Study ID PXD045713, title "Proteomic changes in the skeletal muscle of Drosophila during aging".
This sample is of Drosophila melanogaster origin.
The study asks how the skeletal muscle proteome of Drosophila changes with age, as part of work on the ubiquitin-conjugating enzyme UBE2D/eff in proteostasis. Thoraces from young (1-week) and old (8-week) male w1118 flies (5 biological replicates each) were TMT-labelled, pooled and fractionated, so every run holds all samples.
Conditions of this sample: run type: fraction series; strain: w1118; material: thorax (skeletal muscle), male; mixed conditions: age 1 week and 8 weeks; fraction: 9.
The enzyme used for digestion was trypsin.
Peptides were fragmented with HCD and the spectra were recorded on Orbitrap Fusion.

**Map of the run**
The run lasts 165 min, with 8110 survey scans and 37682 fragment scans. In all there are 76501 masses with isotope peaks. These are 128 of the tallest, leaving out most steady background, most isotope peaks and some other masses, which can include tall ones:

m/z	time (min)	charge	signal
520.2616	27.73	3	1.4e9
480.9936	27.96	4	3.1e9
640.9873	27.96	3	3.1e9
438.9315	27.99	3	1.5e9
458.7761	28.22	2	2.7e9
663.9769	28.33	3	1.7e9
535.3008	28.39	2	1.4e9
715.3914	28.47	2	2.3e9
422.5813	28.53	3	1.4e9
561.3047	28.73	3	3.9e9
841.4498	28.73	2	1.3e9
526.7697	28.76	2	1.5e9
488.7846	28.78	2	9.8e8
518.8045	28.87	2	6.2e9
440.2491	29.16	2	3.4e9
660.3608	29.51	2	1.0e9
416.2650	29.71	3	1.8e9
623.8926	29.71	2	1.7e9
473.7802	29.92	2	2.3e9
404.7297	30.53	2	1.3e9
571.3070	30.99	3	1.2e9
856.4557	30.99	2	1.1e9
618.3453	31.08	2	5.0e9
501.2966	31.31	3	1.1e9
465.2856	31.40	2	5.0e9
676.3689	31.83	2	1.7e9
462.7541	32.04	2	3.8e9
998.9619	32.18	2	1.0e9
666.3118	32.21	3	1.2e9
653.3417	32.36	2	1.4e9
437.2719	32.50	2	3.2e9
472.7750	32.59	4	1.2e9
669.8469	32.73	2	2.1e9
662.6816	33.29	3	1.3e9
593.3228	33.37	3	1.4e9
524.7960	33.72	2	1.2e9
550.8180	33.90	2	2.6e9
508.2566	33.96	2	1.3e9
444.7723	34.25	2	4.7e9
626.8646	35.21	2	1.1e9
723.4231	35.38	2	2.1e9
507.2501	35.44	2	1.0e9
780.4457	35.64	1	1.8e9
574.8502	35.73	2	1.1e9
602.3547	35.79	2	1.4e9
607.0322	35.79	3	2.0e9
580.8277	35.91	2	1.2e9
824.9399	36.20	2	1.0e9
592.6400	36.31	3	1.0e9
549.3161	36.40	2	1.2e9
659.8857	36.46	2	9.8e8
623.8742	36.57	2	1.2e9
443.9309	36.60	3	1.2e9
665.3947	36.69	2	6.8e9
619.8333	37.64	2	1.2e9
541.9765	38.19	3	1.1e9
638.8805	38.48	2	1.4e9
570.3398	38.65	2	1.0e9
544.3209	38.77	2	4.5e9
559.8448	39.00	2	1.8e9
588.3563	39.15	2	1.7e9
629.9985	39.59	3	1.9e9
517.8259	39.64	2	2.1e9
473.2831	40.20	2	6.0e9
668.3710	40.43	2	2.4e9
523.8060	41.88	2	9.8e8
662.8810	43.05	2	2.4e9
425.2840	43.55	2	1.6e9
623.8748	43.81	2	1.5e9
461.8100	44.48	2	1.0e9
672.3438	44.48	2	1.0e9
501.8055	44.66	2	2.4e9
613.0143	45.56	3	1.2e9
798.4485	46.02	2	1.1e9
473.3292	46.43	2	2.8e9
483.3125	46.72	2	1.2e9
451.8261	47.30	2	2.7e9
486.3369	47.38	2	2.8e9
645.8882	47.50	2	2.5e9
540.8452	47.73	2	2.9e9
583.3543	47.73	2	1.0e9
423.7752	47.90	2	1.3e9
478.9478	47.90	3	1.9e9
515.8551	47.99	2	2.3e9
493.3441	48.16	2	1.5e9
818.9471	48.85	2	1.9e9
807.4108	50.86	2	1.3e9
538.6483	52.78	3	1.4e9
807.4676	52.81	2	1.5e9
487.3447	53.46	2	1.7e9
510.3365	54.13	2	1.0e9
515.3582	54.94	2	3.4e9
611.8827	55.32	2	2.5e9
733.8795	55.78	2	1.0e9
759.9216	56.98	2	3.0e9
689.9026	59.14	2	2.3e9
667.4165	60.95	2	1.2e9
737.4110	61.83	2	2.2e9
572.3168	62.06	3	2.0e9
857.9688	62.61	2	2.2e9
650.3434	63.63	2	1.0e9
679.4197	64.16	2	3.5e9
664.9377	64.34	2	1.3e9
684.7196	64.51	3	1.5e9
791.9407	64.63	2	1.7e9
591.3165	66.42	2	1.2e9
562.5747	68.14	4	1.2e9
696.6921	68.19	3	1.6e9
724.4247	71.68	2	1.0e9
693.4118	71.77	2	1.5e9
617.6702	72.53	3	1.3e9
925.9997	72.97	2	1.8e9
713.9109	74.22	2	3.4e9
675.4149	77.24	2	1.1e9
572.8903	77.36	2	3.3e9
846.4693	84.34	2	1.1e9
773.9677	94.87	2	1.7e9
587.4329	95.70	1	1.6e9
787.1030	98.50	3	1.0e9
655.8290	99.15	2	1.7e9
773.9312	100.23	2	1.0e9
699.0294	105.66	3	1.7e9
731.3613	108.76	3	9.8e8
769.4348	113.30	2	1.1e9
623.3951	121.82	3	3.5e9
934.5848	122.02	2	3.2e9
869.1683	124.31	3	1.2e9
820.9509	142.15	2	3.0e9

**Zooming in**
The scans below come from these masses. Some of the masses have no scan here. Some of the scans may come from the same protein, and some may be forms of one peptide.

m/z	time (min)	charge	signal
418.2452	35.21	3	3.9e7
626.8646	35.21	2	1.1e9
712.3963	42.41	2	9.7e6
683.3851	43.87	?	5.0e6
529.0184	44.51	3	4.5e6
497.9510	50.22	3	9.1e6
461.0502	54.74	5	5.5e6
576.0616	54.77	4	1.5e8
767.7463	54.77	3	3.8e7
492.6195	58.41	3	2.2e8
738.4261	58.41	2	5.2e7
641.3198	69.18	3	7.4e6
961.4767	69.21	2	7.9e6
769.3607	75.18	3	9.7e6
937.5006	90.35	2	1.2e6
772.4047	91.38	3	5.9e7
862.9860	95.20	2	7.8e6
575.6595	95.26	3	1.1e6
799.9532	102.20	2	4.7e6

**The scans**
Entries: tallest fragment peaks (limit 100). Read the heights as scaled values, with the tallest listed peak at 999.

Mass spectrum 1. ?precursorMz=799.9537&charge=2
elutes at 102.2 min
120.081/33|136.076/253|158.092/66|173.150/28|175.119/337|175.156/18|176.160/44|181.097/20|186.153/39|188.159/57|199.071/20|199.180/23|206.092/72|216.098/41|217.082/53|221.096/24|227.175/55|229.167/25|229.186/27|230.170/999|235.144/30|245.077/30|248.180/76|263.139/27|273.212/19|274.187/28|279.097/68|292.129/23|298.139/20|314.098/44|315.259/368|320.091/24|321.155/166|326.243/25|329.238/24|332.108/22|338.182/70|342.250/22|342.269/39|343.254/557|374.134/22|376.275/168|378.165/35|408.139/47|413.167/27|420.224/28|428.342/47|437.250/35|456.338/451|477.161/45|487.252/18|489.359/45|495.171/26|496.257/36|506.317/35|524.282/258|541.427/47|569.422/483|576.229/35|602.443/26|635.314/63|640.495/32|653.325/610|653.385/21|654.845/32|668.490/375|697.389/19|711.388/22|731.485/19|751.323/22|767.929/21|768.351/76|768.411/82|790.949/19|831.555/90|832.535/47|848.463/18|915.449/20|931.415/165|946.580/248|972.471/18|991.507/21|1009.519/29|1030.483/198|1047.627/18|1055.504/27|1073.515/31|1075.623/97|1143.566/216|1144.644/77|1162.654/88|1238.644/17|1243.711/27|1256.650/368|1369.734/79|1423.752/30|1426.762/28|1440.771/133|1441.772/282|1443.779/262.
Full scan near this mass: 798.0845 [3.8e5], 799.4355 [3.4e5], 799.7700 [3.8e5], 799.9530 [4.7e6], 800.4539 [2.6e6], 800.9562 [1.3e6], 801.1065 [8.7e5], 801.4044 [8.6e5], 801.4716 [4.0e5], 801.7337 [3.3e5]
Peak identities:
136.076  imm(Y)
158.092  y1-NH3
175.119  y1
199.071  internal ES-H2O
199.180  internal LL-CO
217.082  internal ES
227.175  internal LL
230.170  intact tag
235.144  internal VY-CO
245.077  internal DE
263.139  internal VY
279.097  internal YD
314.098  internal DES-H2O
315.259  a1
321.155  y2-NH3
326.243  internal LLV
332.108  internal DES
338.182  y2
343.254  b1
378.165  internal VYD
408.139  internal YDE
420.224  y3-NH3
428.342  a2
437.250  y3
456.338  b2
495.171  internal YDES
524.282  y4
541.427  a3
569.422  b3
635.314  y5-H2O
640.495  a4
653.325  y5
668.490  b4
751.323  y6-NH3
768.351  y6
790.949  p-H2O²⁺
831.555  b5
931.415  y7
946.580  b6
1030.483  y8
1047.627  a7
1075.623  b7
1143.566  y9
1144.644  b8-H2O
1162.654  b8
1238.644  y10-H2O
1243.711  b9-H2O
1256.650  y10
Top hit: (tmt)-ILLVYDESVYR
ID confidence: 0.99
From: Leishmanolysin-like peptidase (Invadolysin, Q9VH19)

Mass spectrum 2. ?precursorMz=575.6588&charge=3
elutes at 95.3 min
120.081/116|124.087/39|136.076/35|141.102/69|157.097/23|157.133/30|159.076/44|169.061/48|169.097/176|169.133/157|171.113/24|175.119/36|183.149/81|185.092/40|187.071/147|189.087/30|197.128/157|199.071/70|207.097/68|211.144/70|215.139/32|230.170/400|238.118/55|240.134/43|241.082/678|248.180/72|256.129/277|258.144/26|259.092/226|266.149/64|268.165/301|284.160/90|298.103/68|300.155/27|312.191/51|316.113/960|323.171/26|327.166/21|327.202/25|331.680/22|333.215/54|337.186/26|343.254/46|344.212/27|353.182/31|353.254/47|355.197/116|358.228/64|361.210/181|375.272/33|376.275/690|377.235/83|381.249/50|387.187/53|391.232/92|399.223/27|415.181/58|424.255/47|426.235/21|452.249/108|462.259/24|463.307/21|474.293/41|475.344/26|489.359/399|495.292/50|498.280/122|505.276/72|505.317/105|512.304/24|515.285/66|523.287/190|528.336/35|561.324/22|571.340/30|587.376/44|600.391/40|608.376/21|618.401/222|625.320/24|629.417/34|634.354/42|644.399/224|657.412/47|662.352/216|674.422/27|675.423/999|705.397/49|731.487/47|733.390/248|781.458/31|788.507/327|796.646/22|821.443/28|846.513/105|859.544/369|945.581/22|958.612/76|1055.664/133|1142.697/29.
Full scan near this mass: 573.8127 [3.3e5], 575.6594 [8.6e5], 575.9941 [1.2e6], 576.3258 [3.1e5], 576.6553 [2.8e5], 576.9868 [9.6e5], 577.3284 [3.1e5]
Peak identities:
141.102  internal PA-CO
157.097  internal GV
159.076  internal AS
169.061  internal EG-H2O
169.097  internal PA
169.133  internal VP-CO
171.113  internal VA
185.092  internal SP
187.071  internal EG
197.128  internal VP
230.170  intact tag
238.118  internal PAS-H2O
241.082  b2-H2O
256.129  internal PAS
259.092  b2
266.149  internal SPV-H2O
268.165  internal VPA
284.160  internal SPV
298.103  b3-H2O
300.155  internal IGE
316.113  b3
353.182  internal PASP
355.197  internal VPAS
376.275  y1
381.249  internal PVAI
387.187  a4
415.181  b4
452.249  internal PASPV
489.359  y2
523.287  internal PASPVA
528.336  y8²⁺
600.391  y3-H2O
618.401  y3
657.412  y4-H2O
675.423  y4
788.507  y5
859.544  y6
958.612  y7
1055.664  y8
1142.697  y9
Top hit: (ac)-SEGVPASPVAIGEIK(tmt)
ID confidence: 0.50
Lower-ranked matches: (ac)-SEGVPASPVAIGELK(tmt) (0.50)
Leucine and isoleucine cannot be told apart here.
From: DREF transcription factor (Dref, O96083)
Probably mixed in: (tmt)-MLLGHVDLIEK(tmt), 3+, precursor 576.02. Ions: b2 474.293, y2 505.317, b3 587.376, b4 644.399, y4 731.487, b5 781.458, y5 846.513, y6 945.581

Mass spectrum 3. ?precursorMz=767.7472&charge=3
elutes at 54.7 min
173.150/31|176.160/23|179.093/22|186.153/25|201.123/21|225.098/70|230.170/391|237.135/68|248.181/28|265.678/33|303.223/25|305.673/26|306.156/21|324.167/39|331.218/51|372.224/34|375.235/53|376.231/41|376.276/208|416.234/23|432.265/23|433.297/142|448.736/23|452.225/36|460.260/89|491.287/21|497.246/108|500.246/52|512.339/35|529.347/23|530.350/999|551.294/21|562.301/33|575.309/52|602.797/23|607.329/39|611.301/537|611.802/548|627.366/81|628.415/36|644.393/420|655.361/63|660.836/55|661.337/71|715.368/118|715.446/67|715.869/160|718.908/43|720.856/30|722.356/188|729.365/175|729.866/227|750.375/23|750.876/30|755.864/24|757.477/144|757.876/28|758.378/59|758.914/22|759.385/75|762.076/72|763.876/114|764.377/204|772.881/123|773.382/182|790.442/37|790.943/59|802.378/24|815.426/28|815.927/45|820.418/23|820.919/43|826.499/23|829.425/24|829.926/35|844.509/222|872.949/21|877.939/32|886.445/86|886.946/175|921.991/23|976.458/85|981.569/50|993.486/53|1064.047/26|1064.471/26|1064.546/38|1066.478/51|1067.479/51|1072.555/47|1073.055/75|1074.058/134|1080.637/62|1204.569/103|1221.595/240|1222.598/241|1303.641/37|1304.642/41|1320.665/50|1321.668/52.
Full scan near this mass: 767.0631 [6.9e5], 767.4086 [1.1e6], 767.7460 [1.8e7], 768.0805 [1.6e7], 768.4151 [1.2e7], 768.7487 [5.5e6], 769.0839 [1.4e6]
Peak identities:
201.123  internal SI
225.098  internal HS
230.170  intact tag
237.135  internal VH
265.678  y3²⁺
303.223  a1
306.156  internal VHS-H2O
324.167  internal VHS
331.218  b1
376.276  y1
432.265  a2
433.297  y2
452.225  internal HSIN
460.260  b2
491.287  y7²⁺
497.246  b6²⁺
500.246  internal DRDI
512.339  y3-H2O
530.350  y3
607.329  b3
611.301  b8²⁺
611.802  b8²⁺ iso1
627.366  y4-NH3
644.393  y4
660.836  b9²⁺
661.337  b9²⁺ iso1
720.856  b10-NH3²⁺
722.356  b4
729.365  b10²⁺
729.866  b10²⁺ iso1
757.477  y5
762.076  p-NH3³⁺
763.876  b11-H2O²⁺
764.377  b11-H2O²⁺ iso1
772.881  b11²⁺
773.382  b11²⁺ iso1
790.442  y12²⁺
790.943  y12²⁺ iso1
820.418  b12-H2O²⁺
820.919  b12-H2O²⁺ iso1
826.499  y6-H2O
829.425  b12²⁺
829.926  b12²⁺ iso1
844.509  y6
877.939  b13-NH3²⁺
886.445  b13²⁺
886.946  b13²⁺ iso1
976.458  b6-NH3
981.569  y7
993.486  b6
1080.637  y8
1204.569  b8-NH3
1221.595  b8
1222.598  b8 iso1
1303.641  b9-NH3
1304.642  b9-NH3 iso1
1320.665  b9
1321.668  b9 iso1
Top hit: (tmt)-TEFDRDIDVHSINPGK(tmt)
ID confidence: 0.99
From: Phosphotransferase (Hex-A, Q9W330)

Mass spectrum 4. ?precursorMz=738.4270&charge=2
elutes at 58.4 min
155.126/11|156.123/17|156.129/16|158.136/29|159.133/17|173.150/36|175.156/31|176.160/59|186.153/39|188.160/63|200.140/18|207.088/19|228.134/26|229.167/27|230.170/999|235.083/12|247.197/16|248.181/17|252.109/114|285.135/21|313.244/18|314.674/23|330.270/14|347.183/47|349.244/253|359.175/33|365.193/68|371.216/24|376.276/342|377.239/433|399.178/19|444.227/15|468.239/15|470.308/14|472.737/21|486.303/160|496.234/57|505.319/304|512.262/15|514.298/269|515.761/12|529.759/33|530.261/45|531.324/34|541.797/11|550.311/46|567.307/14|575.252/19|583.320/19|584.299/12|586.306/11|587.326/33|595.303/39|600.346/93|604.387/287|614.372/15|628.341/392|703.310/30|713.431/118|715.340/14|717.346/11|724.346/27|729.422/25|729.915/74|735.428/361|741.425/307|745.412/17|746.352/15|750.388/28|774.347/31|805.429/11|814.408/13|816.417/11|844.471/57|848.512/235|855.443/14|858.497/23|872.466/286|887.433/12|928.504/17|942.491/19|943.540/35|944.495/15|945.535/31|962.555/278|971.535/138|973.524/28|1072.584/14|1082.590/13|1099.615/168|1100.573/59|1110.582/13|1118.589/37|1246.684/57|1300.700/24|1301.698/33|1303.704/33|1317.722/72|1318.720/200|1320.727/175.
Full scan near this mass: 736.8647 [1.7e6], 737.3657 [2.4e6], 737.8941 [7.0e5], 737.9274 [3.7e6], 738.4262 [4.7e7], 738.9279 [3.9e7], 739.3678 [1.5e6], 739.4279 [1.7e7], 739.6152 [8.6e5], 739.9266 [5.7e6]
Peak identities:
200.140  internal NL-CO
228.134  internal NL
230.170  intact tag
252.109  internal HN
349.244  a1
359.175  internal NLM
365.193  internal HNL
371.216  b4²⁺
376.276  y1
377.239  b1
486.303  a2
496.234  internal HNLM
505.319  y2
514.298  b2
550.311  y7²⁺
600.346  a3
604.387  y3
628.341  b3
713.431  a4
729.422  p-H2O²⁺
729.915  p-NH3²⁺
735.428  y4
741.425  b4
844.471  a5
848.512  y5
855.443  b5-NH3
872.466  b5
943.540  a6
945.535  y6-NH3
962.555  y6
971.535  b6
1072.584  a7
1082.590  y7-NH3
1099.615  y7
1100.573  b7
Top hit: (tmt)-FHNLMVEK(tmt)
ID confidence: 0.99
From: Phosphotransferase (Hex-A, Q9W330)

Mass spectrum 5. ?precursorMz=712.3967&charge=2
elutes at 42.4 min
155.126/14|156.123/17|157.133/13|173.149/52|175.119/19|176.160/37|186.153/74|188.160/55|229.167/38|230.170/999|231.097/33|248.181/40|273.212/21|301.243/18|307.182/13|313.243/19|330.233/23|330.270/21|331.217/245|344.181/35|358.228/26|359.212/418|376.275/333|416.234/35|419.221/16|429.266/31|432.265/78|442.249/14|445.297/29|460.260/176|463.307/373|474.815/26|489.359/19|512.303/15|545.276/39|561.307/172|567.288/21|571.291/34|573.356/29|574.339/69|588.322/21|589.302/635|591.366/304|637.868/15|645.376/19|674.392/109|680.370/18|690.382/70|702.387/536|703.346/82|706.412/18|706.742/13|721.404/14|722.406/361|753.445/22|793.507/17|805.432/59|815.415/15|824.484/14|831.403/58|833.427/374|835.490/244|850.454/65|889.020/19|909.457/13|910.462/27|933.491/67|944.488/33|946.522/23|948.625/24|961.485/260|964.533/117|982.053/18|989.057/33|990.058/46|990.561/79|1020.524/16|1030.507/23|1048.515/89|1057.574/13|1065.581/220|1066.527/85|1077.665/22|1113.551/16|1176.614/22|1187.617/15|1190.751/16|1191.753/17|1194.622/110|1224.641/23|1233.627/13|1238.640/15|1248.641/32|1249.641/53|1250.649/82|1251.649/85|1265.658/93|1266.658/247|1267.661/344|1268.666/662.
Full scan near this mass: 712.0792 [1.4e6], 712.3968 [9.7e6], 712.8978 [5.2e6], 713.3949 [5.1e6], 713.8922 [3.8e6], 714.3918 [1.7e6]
Peak identities:
230.170  intact tag
231.097  internal TE
331.217  a1
344.181  internal TEL
359.212  b1
376.275  y1
432.265  a2
442.249  b2-H2O
445.297  y2-H2O
460.260  b2
463.307  y2
561.307  a3
571.291  b3-H2O
573.356  y3-H2O
574.339  y3-NH3
589.302  b3
591.366  y3
674.392  a4
702.387  b4
722.406  y4
805.432  a5
815.415  b5-H2O
833.427  b5
835.490  y5
933.491  a6
946.522  y6-H2O
961.485  b6
964.533  y6
1020.524  a7
1030.507  b7-H2O
1048.515  b7
1065.581  y7
Top hit: (tmt)-ETELMQSK(tmt)
ID confidence: 0.99
From: Large ribosomal subunit protein bL32m (mRpL32, Q9V9Z1)

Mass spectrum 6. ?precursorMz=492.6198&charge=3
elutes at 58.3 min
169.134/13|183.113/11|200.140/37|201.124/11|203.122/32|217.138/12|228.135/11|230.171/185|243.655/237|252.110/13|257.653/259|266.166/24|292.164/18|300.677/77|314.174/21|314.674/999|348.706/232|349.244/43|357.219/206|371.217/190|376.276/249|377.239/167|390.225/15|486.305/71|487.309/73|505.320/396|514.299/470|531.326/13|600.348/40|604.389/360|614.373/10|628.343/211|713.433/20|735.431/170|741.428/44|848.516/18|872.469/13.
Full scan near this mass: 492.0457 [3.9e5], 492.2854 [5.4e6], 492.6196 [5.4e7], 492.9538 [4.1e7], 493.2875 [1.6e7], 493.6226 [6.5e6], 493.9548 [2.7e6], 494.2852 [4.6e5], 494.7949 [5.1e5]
Same neutral mass as scan 4, in a different charge state and at about the same time. Recurring here: scan 4's b4, b4²⁺, b5, y1, y2, y3, y4 and y5.
Peak identities:
200.140  internal NL-CO
228.135  internal NL
230.171  intact tag
252.110  internal HN
257.653  b2²⁺
314.674  b3²⁺
349.244  a1
371.217  b4²⁺
376.276  y1
377.239  b1
486.305  a2
487.309  y2-H2O
505.320  y2
514.299  b2
600.348  a3
604.389  y3
628.343  b3
713.433  a4
735.431  y4
741.428  b4
848.516  y5
872.469  b5
Top hit: (tmt)-FHNLMVEK(tmt)
ID confidence: 0.99
From: Phosphotransferase (Hex-A, Q9W330)

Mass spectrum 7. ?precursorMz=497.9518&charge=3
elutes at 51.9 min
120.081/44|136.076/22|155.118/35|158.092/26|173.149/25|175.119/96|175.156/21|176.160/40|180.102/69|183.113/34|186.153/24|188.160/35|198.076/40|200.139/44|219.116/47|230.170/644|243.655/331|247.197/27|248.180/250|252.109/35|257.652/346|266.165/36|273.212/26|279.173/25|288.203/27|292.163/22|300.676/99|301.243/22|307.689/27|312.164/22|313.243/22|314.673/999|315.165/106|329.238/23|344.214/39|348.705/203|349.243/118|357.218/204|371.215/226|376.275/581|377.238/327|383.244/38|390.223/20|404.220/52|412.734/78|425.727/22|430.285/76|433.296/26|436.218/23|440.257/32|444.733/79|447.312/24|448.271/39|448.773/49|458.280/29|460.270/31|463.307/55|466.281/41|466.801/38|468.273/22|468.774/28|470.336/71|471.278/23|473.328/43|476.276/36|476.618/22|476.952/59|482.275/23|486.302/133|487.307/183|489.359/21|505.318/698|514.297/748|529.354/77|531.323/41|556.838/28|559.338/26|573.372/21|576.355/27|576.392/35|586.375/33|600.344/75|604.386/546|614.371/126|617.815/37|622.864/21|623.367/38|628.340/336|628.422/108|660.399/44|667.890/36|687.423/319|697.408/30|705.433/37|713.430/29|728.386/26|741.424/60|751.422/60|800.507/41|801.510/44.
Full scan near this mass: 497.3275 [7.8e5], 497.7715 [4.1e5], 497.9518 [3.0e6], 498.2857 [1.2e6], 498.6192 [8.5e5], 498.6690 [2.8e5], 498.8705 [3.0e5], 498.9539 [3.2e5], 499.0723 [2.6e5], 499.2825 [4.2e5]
Compared with scan 4, this peptide measures about 15.99 Da heavier. The peaks in common include scan 4's b1, b2, b3, b4, b4²⁺, y1, y2 and y3. Moved by the same mass: that scan's y4 to 751.422.
Peak identities:
120.081  imm(F)
230.170  intact tag
252.109  internal HN
257.652  b2²⁺
314.673  b3²⁺
349.243  a1
371.215  b4²⁺
376.275  y1
377.238  b1
436.218  b5-NH3²⁺
444.733  b5²⁺
476.618  p-CH4SO³⁺
486.302  a2
487.307  y2-H2O
505.318  y2
514.297  b2
586.375  y3-H2O
600.344  a3
604.386  y3
628.340  b3
687.423  y4-CH4SO
713.430  a4
741.424  b4
751.422  y4
800.507  y5-CH4SO
Top hit: (tmt)-FHNLM(ox)VEK(tmt)
ID confidence: 0.99
From: Phosphotransferase (Hex-A, Q9W330)

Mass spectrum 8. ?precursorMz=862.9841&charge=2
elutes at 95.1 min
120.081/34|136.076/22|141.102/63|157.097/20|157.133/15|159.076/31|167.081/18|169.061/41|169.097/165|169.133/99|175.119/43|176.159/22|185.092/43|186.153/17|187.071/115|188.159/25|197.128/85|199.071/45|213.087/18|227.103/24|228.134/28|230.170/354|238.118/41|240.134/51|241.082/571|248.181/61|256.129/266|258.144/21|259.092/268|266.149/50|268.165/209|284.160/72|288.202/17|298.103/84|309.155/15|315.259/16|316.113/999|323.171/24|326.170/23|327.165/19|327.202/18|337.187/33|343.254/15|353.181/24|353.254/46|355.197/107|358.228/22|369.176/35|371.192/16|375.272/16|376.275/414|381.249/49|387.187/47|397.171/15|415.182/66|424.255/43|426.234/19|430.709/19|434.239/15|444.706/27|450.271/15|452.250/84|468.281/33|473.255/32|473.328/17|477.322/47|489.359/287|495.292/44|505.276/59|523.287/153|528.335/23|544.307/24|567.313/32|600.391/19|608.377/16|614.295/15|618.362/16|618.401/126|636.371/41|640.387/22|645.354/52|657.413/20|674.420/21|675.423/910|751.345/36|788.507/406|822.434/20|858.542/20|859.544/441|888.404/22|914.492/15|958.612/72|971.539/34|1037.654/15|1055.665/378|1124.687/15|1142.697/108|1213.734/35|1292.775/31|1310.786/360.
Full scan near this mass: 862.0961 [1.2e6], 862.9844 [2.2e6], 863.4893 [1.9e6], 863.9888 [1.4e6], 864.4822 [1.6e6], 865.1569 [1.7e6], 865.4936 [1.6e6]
Peak identities:
141.102  internal PA-CO
157.097  internal GV
159.076  internal AS
167.081  internal SP-H2O
169.061  internal EG-H2O
169.097  internal PA
169.133  internal VP-CO
185.092  internal SP
187.071  internal EG
197.128  internal VP
230.170  intact tag
238.118  internal PAS-H2O
241.082  b2-H2O
256.129  internal PAS
259.092  b2
266.149  internal SPV-H2O
268.165  internal VPA
284.160  internal SPV
298.103  b3-H2O
316.113  b3
353.181  internal PASP
355.197  internal VPAS
371.192  internal AIGE
376.275  y1
381.249  internal PVAI
387.187  a4
397.171  b4-H2O
415.182  b4
452.250  internal PASPV
489.359  y2
523.287  internal PASPVA
528.335  y8²⁺
567.313  internal PVAIGE
600.391  y3-H2O
618.401  y3
657.413  y4-H2O
675.423  y4
788.507  y5
859.544  y6
958.612  y7
1037.654  y8-H2O
1055.665  y8
1124.687  y9-H2O
1142.697  y9
1213.734  y10
1292.775  y11-H2O
1310.786  y11
Top hit: (ac)-SEGVPASPVAIGEIK(tmt)
ID confidence: 0.50
Lower-ranked matches: (ac)-SEGVPASPVAIGELK(tmt) (0.50)
Leucine and isoleucine cannot be told apart here.
From: DREF transcription factor (Dref, O96083)

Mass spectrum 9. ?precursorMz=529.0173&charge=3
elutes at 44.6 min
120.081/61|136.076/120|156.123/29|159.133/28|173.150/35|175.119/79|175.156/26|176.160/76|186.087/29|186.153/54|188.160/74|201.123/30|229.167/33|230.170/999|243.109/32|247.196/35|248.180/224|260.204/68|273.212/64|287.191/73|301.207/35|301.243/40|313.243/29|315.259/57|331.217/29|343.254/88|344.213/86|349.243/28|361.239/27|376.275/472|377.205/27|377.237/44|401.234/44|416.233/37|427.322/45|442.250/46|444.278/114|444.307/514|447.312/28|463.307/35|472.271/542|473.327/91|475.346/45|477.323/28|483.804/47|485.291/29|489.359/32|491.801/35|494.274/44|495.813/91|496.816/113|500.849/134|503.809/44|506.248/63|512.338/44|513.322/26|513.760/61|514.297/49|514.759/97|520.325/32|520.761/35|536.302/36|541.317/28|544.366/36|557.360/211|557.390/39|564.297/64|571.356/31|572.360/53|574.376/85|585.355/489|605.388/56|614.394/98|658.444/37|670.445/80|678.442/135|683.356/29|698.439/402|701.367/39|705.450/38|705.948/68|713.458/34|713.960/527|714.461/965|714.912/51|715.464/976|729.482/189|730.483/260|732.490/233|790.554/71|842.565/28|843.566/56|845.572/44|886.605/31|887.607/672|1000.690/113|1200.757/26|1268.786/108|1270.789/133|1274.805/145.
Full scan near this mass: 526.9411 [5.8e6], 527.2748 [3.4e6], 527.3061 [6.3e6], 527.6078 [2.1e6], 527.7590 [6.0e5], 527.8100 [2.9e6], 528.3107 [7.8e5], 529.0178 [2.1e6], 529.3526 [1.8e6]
Peak identities:
230.170  intact tag
287.191  b1
344.213  b2
376.275  y1
444.278  a3
444.307  y4²⁺
472.271  b3
500.849  y5²⁺
512.338  internal PGK(tmt)
557.360  a4
557.390  y6²⁺
585.355  b4
605.388  b8²⁺
670.445  a5
698.439  b5
790.554  y3
887.607  y4
1000.690  y5
Top hit: (tmt)-GGQILPGK(tmt)K(tmt)
ID confidence: 0.99
From: RNA polymerase II transcriptional coactivator (Ssb-c31a, Q9VLR5)

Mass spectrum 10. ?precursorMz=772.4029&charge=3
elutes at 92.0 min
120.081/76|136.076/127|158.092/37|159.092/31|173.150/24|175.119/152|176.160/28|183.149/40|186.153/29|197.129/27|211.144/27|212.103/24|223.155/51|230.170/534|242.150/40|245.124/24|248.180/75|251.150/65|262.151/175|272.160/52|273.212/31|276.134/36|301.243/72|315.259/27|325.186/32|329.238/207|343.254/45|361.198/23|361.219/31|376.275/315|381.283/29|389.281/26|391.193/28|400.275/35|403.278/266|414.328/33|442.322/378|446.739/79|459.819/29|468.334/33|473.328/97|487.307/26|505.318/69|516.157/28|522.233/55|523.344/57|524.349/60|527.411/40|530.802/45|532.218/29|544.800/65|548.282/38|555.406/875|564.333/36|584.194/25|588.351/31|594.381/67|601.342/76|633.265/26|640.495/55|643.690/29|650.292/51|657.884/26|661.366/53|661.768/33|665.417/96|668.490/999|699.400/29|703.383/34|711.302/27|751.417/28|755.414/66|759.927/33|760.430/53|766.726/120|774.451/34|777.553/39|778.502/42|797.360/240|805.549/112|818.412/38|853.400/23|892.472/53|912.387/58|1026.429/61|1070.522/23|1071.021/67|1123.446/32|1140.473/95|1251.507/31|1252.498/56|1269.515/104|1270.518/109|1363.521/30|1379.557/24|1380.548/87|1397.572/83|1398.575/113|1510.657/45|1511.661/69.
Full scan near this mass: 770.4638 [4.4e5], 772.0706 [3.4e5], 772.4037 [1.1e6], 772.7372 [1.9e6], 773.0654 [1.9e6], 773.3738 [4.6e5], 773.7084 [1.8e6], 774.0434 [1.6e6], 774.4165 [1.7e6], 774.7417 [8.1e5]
Peak identities:
120.081  imm(F)
158.092  y1-NH3
175.119  y1
223.155  internal IH-CO
230.170  intact tag
242.150  internal LQ
245.124  y2-NH3
251.150  internal IH
262.151  y2
276.134  internal FQ
301.243  a1
329.238  b1
391.193  y3
403.278  b5²⁺
414.328  a2
442.322  b2
459.819  b6²⁺
522.233  y4
527.411  a3
555.406  b3
633.265  y5-NH3
640.495  a4
650.292  y5
668.490  b4
751.417  b11-NH3²⁺
759.927  b11²⁺
760.430  b11²⁺ iso1
766.726  p-NH3³⁺
777.553  a5
797.360  y6
805.549  b5
912.387  y7
1026.429  y8
1123.446  y9-NH3
1140.473  y9
1251.507  y10-H2O
1252.498  y10-NH3
1269.515  y10
1270.518  y10 iso1
1379.557  y11-H2O
1380.548  y11-NH3
1397.572  y11
1398.575  y11 iso1
1510.657  y12
1511.661  y12 iso1
Top hit: (tmt)-VLLIHLQENNDFQMESR
ID confidence: 0.99
From: Phosphotransferase (Hex-A, Q9W330)

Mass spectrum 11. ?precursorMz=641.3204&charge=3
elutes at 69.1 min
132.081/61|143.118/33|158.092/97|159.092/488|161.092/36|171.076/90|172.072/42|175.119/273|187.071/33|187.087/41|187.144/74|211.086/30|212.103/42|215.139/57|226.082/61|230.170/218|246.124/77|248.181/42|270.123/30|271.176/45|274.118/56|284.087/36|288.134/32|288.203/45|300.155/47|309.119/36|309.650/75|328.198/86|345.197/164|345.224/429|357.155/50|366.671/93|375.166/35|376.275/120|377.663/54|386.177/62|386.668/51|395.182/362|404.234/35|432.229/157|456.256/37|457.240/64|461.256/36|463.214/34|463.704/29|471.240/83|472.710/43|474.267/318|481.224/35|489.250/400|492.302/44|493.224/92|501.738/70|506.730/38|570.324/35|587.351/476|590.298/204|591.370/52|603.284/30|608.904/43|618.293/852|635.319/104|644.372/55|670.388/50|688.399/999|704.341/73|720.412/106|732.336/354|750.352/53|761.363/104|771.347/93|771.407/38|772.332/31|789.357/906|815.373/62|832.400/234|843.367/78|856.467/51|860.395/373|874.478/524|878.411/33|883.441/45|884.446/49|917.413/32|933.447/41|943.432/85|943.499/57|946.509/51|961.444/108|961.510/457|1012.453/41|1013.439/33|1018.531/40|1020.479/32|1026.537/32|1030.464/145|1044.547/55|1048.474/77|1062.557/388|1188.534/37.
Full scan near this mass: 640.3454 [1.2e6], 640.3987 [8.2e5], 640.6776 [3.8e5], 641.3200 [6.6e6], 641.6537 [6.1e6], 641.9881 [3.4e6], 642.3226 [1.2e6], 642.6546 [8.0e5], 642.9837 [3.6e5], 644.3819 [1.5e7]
Peak identities:
158.092  y1-NH3
159.092  imm(W)
172.072  internal NG
175.119  y1
187.071  internal GE
187.144  internal TL-CO
215.139  internal TL
230.170  intact tag
246.124  internal SW-CO
270.123  internal WT-H2O
271.176  y2-NH3
274.118  internal SW
288.134  internal WT
288.203  y2
300.155  internal LEG
328.198  y3-NH3
345.197  b1
345.224  y3
357.155  internal TSW-H2O
375.166  internal TSW
404.234  a2
432.229  b2
456.256  y4-H2O
457.240  y4-NH3
461.256  a3
471.240  b3-H2O
474.267  y4
489.250  b3
570.324  y5-NH3
587.351  y5
590.298  a4
618.293  b4
635.319  p-H2O³⁺
670.388  y6-H2O
688.399  y6
704.341  a5
732.336  b5
761.363  a6
771.347  b6-H2O
772.332  b6-NH3
789.357  b6
832.400  a7
843.367  b7-NH3
856.467  y7-H2O
860.395  b7
874.478  y7
933.447  a8
943.432  b8-H2O
943.499  y8-H2O
961.444  b8
961.510  y8
1020.479  a9
1030.464  b9-H2O
1044.547  y9-H2O
1048.474  b9
1062.557  y9
Top hit: (tmt)-DSGENGATSWTLEGLR
ID confidence: 0.99
From: RNA polymerase II transcriptional coactivator (Ssb-c31a, Q9VLR5)
Probably mixed in: (tmt)-YVVEPEVQFEANGGR, 3+, precursor 641.66. Ions: b2 492.302, b3 591.370, y6 603.284, b4 720.412, y7 750.352, y8 878.411, b6 946.509

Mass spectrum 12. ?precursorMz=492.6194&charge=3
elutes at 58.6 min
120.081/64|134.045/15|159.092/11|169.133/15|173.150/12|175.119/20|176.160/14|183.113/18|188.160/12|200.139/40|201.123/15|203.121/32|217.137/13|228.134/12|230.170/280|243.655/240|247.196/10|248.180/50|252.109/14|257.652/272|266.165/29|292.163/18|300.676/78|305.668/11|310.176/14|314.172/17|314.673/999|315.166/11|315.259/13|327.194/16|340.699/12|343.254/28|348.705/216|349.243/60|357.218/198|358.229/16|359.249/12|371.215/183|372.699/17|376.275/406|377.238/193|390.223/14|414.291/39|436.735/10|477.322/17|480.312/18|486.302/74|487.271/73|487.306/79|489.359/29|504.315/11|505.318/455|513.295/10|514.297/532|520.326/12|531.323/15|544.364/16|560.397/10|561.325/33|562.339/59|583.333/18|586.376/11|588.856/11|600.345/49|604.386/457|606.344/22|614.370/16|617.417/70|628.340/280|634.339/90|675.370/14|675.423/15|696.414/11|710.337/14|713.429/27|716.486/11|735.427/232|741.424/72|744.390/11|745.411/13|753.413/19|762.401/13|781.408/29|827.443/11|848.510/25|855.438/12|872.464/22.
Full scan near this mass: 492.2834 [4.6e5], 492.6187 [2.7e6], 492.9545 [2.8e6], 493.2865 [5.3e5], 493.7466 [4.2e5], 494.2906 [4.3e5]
The same precursor as scan 6 and at about the same time. The peaks in common include that scan's b4, b4²⁺, b5, y1, y2, y3, y4 and y5.
Peak identities:
120.081  imm(F)
200.139  internal NL-CO
228.134  internal NL
230.170  intact tag
252.109  internal HN
257.652  b2²⁺
305.668  b3-H2O²⁺
314.673  b3²⁺
349.243  a1
359.249  y1-NH3
371.215  b4²⁺
376.275  y1
377.238  b1
436.735  b5²⁺
486.302  a2
487.306  y2-H2O
505.318  y2
514.297  b2
586.376  y3-H2O
600.345  a3
604.386  y3
628.340  b3
713.429  a4
735.427  y4
741.424  b4
848.510  y5
855.438  b5-NH3
872.464  b5
Top hit: (tmt)-FHNLMVEK(tmt)
ID confidence: 0.99
From: Phosphotransferase (Hex-A, Q9W330)

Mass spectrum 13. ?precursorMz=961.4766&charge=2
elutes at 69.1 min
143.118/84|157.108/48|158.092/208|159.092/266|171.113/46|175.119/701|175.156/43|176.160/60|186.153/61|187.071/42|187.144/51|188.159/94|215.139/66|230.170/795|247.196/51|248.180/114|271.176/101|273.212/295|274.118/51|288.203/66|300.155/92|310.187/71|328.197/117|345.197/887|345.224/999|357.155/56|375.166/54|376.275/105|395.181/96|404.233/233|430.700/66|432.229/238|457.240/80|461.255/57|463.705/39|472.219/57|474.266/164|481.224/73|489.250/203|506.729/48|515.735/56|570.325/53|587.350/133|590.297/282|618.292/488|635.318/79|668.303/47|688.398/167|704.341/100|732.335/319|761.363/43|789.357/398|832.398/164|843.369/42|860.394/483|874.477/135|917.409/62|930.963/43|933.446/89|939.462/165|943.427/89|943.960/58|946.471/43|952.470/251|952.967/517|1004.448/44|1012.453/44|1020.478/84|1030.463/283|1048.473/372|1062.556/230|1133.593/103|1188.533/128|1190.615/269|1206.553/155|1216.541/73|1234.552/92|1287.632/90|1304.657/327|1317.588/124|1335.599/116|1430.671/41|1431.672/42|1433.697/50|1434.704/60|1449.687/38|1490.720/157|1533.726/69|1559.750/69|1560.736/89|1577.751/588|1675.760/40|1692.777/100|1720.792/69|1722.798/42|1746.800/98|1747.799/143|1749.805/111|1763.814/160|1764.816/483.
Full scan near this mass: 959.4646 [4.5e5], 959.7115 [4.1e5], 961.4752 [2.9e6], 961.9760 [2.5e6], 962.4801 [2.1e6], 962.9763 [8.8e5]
Same neutral mass as scan 11, at another charge and at about the same time. Shared peaks include that scan's y1, y2, y3, y4, y5, y6, y7 and y9.
Peak identities:
143.118  internal GL-CO
157.108  y1-H2O
158.092  y1-NH3
159.092  imm(W)
171.113  internal GL
175.119  y1
187.071  internal GE
187.144  internal TL-CO
215.139  internal TL
230.170  intact tag
271.176  y2-NH3
274.118  internal SW
288.203  y2
300.155  internal LEG
328.197  y3-NH3
345.197  b1
345.224  y3
357.155  internal TSW-H2O
375.166  internal TSW
404.233  a2
432.229  b2
457.240  y4-NH3
461.255  a3
474.266  y4
489.250  b3
570.325  y5-NH3
587.350  y5
590.297  a4
618.292  b4
688.398  y6
704.341  a5
732.335  b5
761.363  a6
789.357  b6
832.398  a7
843.369  b7-NH3
860.394  b7
874.477  y7
943.427  b8-H2O
952.470  p-H2O²⁺
952.967  p-NH3²⁺
1020.478  a9
1030.463  b9-H2O
1048.473  b9
1062.556  y9
1133.593  y10
1190.615  y11
1206.553  a10
1216.541  b10-H2O
1234.552  b10
1287.632  y12-NH3
1304.657  y12
1317.588  b11-H2O
1335.599  b11
1430.671  b12-H2O
1431.672  b12-H2O iso1
1433.697  y13
1434.704  y13 iso1
1490.720  y14
1559.750  y15-H2O
1560.736  y15-NH3
Top hit: (tmt)-DSGENGATSWTLEGLR
ID confidence: 0.99
From: RNA polymerase II transcriptional coactivator (Ssb-c31a, Q9VLR5)

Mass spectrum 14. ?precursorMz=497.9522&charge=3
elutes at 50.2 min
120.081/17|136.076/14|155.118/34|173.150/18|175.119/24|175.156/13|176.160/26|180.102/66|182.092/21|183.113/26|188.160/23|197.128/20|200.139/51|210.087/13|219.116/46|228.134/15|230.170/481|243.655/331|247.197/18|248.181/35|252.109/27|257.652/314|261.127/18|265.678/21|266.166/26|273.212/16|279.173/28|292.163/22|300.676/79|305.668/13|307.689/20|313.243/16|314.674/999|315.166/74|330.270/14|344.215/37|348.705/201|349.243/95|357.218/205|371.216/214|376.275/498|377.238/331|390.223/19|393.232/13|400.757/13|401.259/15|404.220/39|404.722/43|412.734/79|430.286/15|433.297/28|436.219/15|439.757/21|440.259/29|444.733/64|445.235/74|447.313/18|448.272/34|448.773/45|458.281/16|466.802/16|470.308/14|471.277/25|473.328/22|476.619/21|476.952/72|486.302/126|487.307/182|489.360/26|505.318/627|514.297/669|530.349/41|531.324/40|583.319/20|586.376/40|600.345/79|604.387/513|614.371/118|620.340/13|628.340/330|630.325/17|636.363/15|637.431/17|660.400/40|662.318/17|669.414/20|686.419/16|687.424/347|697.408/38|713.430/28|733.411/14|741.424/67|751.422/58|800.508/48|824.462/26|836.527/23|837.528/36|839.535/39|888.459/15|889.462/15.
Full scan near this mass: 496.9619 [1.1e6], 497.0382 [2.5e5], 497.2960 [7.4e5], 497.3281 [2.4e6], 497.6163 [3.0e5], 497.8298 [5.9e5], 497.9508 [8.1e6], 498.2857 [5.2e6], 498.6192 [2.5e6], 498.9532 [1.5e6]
Same precursor as scan 7, but 2 min earlier. Shared peaks include scan 7's b3²⁺, b4, b4²⁺, b5²⁺, y1, y2, y3 and y4.
Peak identities:
120.081  imm(F)
200.139  internal NL-CO
228.134  internal NL
230.170  intact tag
252.109  internal HN
257.652  b2²⁺
261.127  internal LM(ox)
305.668  b3-H2O²⁺
314.674  b3²⁺
349.243  a1
371.216  b4²⁺
376.275  y1
377.238  b1
436.219  b5-NH3²⁺
444.733  b5²⁺
476.619  p-CH4SO³⁺
486.302  a2
487.307  y2-H2O
505.318  y2
514.297  b2
586.376  y3-H2O
600.345  a3
604.387  y3
628.340  b3
687.424  y4-CH4SO
713.430  a4
733.411  y4-H2O
741.424  b4
751.422  y4
800.508  y5-CH4SO
824.462  b5-CH4SO
888.459  b5
889.462  b5 iso1
Top hit: (tmt)-FHNLM(ox)VEK(tmt)
ID confidence: 0.99
From: Phosphotransferase (Hex-A, Q9W330)

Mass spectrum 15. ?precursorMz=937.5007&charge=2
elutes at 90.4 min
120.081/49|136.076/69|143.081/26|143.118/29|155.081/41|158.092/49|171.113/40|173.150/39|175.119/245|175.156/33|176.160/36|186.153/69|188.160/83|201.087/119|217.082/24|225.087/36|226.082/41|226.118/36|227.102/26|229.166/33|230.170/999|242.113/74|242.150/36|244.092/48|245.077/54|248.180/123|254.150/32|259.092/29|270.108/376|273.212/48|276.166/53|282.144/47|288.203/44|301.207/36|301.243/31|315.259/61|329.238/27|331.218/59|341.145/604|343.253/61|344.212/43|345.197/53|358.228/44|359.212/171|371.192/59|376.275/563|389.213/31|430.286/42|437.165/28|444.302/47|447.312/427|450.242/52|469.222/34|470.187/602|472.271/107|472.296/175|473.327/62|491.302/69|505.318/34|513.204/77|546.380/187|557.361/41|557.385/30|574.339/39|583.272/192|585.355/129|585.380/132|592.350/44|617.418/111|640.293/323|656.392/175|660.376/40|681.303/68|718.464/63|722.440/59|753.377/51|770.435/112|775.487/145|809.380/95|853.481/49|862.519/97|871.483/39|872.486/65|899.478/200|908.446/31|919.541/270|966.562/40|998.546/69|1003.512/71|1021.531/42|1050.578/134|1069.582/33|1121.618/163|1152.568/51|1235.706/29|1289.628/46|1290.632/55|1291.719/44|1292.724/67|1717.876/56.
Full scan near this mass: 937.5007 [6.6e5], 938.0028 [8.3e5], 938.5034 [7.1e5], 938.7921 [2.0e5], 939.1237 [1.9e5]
Peak identities:
136.076  imm(Y)
158.092  y1-NH3
175.119  y1
230.170  intact tag
276.166  y2
331.218  a1
359.212  b1
444.302  a2
472.296  b2
557.385  a3
585.380  b3
722.440  b4
809.380  y7
853.481  b5
908.446  y8
966.562  b6
1003.512  y9-H2O
1021.531  y9
1152.568  y10
1289.628  y11
1290.632  y11 iso1
Top hit: (tmt)-ELIHMLVPGYSETR
ID confidence: 0.90
From: non-specific serine/threonine protein kinase (GckIII, Q8IGS1)

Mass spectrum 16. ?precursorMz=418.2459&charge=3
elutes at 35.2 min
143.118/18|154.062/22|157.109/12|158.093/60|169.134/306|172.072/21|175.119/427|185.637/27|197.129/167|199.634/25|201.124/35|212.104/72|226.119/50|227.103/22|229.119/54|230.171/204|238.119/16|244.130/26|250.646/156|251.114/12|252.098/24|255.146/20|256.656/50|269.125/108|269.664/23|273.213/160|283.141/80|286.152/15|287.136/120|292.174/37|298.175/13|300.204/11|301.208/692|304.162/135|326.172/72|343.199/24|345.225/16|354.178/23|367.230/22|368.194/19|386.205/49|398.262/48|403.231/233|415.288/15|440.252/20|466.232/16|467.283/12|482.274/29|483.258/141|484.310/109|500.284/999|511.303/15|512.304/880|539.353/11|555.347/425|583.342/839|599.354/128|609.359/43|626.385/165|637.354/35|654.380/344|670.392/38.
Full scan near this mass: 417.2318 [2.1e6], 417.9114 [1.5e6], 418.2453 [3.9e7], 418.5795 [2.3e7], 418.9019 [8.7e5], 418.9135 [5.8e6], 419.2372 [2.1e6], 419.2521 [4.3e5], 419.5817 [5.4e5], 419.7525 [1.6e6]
Peak identities:
157.109  y1-H2O
158.093  y1-NH3
169.134  internal VP-CO
175.119  y1
197.129  internal VP
201.124  internal VE-CO
212.104  internal PN
229.119  internal VE
230.171  intact tag
250.646  y4²⁺
273.213  a1
283.141  internal PNA
286.152  y2-H2O
287.136  y2-NH3
301.208  b1
304.162  y2
326.172  internal PVE
354.178  internal PNAA
386.205  y3-NH3
398.262  b2
403.231  y3
482.274  y4-H2O
483.258  y4-NH3
484.310  a3
500.284  y4
512.304  b3
555.347  a4
583.342  b4
599.354  y5
626.385  a5
637.354  b5-NH3
654.380  b5
670.392  y6
Top hit: (tmt)-APNAAVPVER
ID confidence: 0.99
From: Adenylate kinase 2 (Ak2, Q9U915)

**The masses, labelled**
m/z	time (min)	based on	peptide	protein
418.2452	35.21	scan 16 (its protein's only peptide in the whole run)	(tmt)-APNAAVPVER	Ak2 (rests on one peptide)
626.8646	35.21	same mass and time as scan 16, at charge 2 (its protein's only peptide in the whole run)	(tmt)-APNAAVPVER	Ak2 (rests on one peptide)
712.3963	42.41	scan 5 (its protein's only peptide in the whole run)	(tmt)-ETELMQSK(tmt)	mRpL32 (rests on one peptide)
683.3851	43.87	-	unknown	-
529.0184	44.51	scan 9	(tmt)-GGQILPGK(tmt)K(tmt)	Ssb-c31a
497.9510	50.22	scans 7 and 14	(tmt)-FHNLM(ox)VEK(tmt)	Hex-A
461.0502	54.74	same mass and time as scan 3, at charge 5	(tmt)-TEFDRDIDVHSINPGK(tmt)	Hex-A
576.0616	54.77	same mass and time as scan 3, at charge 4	(tmt)-TEFDRDIDVHSINPGK(tmt)	Hex-A
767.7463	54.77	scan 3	(tmt)-TEFDRDIDVHSINPGK(tmt)	Hex-A
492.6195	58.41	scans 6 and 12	(tmt)-FHNLMVEK(tmt)	Hex-A
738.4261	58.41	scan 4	(tmt)-FHNLMVEK(tmt)	Hex-A
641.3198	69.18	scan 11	(tmt)-DSGENGATSWTLEGLR	Ssb-c31a
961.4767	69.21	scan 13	(tmt)-DSGENGATSWTLEGLR	Ssb-c31a
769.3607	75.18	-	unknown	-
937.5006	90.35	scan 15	(tmt)-ELIHMLVPGYSETR	GckIII
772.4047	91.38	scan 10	(tmt)-VLLIHLQENNDFQMESR	Hex-A
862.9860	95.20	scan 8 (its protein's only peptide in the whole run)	(ac)-SEGVPASPVAIGEIK(tmt) (I or L uncertain)	Dref (rests on one peptide)
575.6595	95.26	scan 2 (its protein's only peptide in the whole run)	(ac)-SEGVPASPVAIGEIK(tmt) (I or L uncertain)	Dref (rests on one peptide)
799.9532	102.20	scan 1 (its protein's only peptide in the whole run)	(tmt)-ILLVYDESVYR	Invadolysin (rests on one peptide)

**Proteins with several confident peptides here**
- Scans 3, 4, 6, 7, 10, 12 and 14: 3 peptides of Phosphotransferase (Hex-A, Q9W330). These scans cover residues 165-181, 349-364 and 493-500 of its 541 residues.
- Scans 9, 11 and 13: 2 peptides of RNA polymerase II transcriptional coactivator (Ssb-c31a, Q9VLR5). These scans cover residues 40-55 and 77-85 of its 110 residues.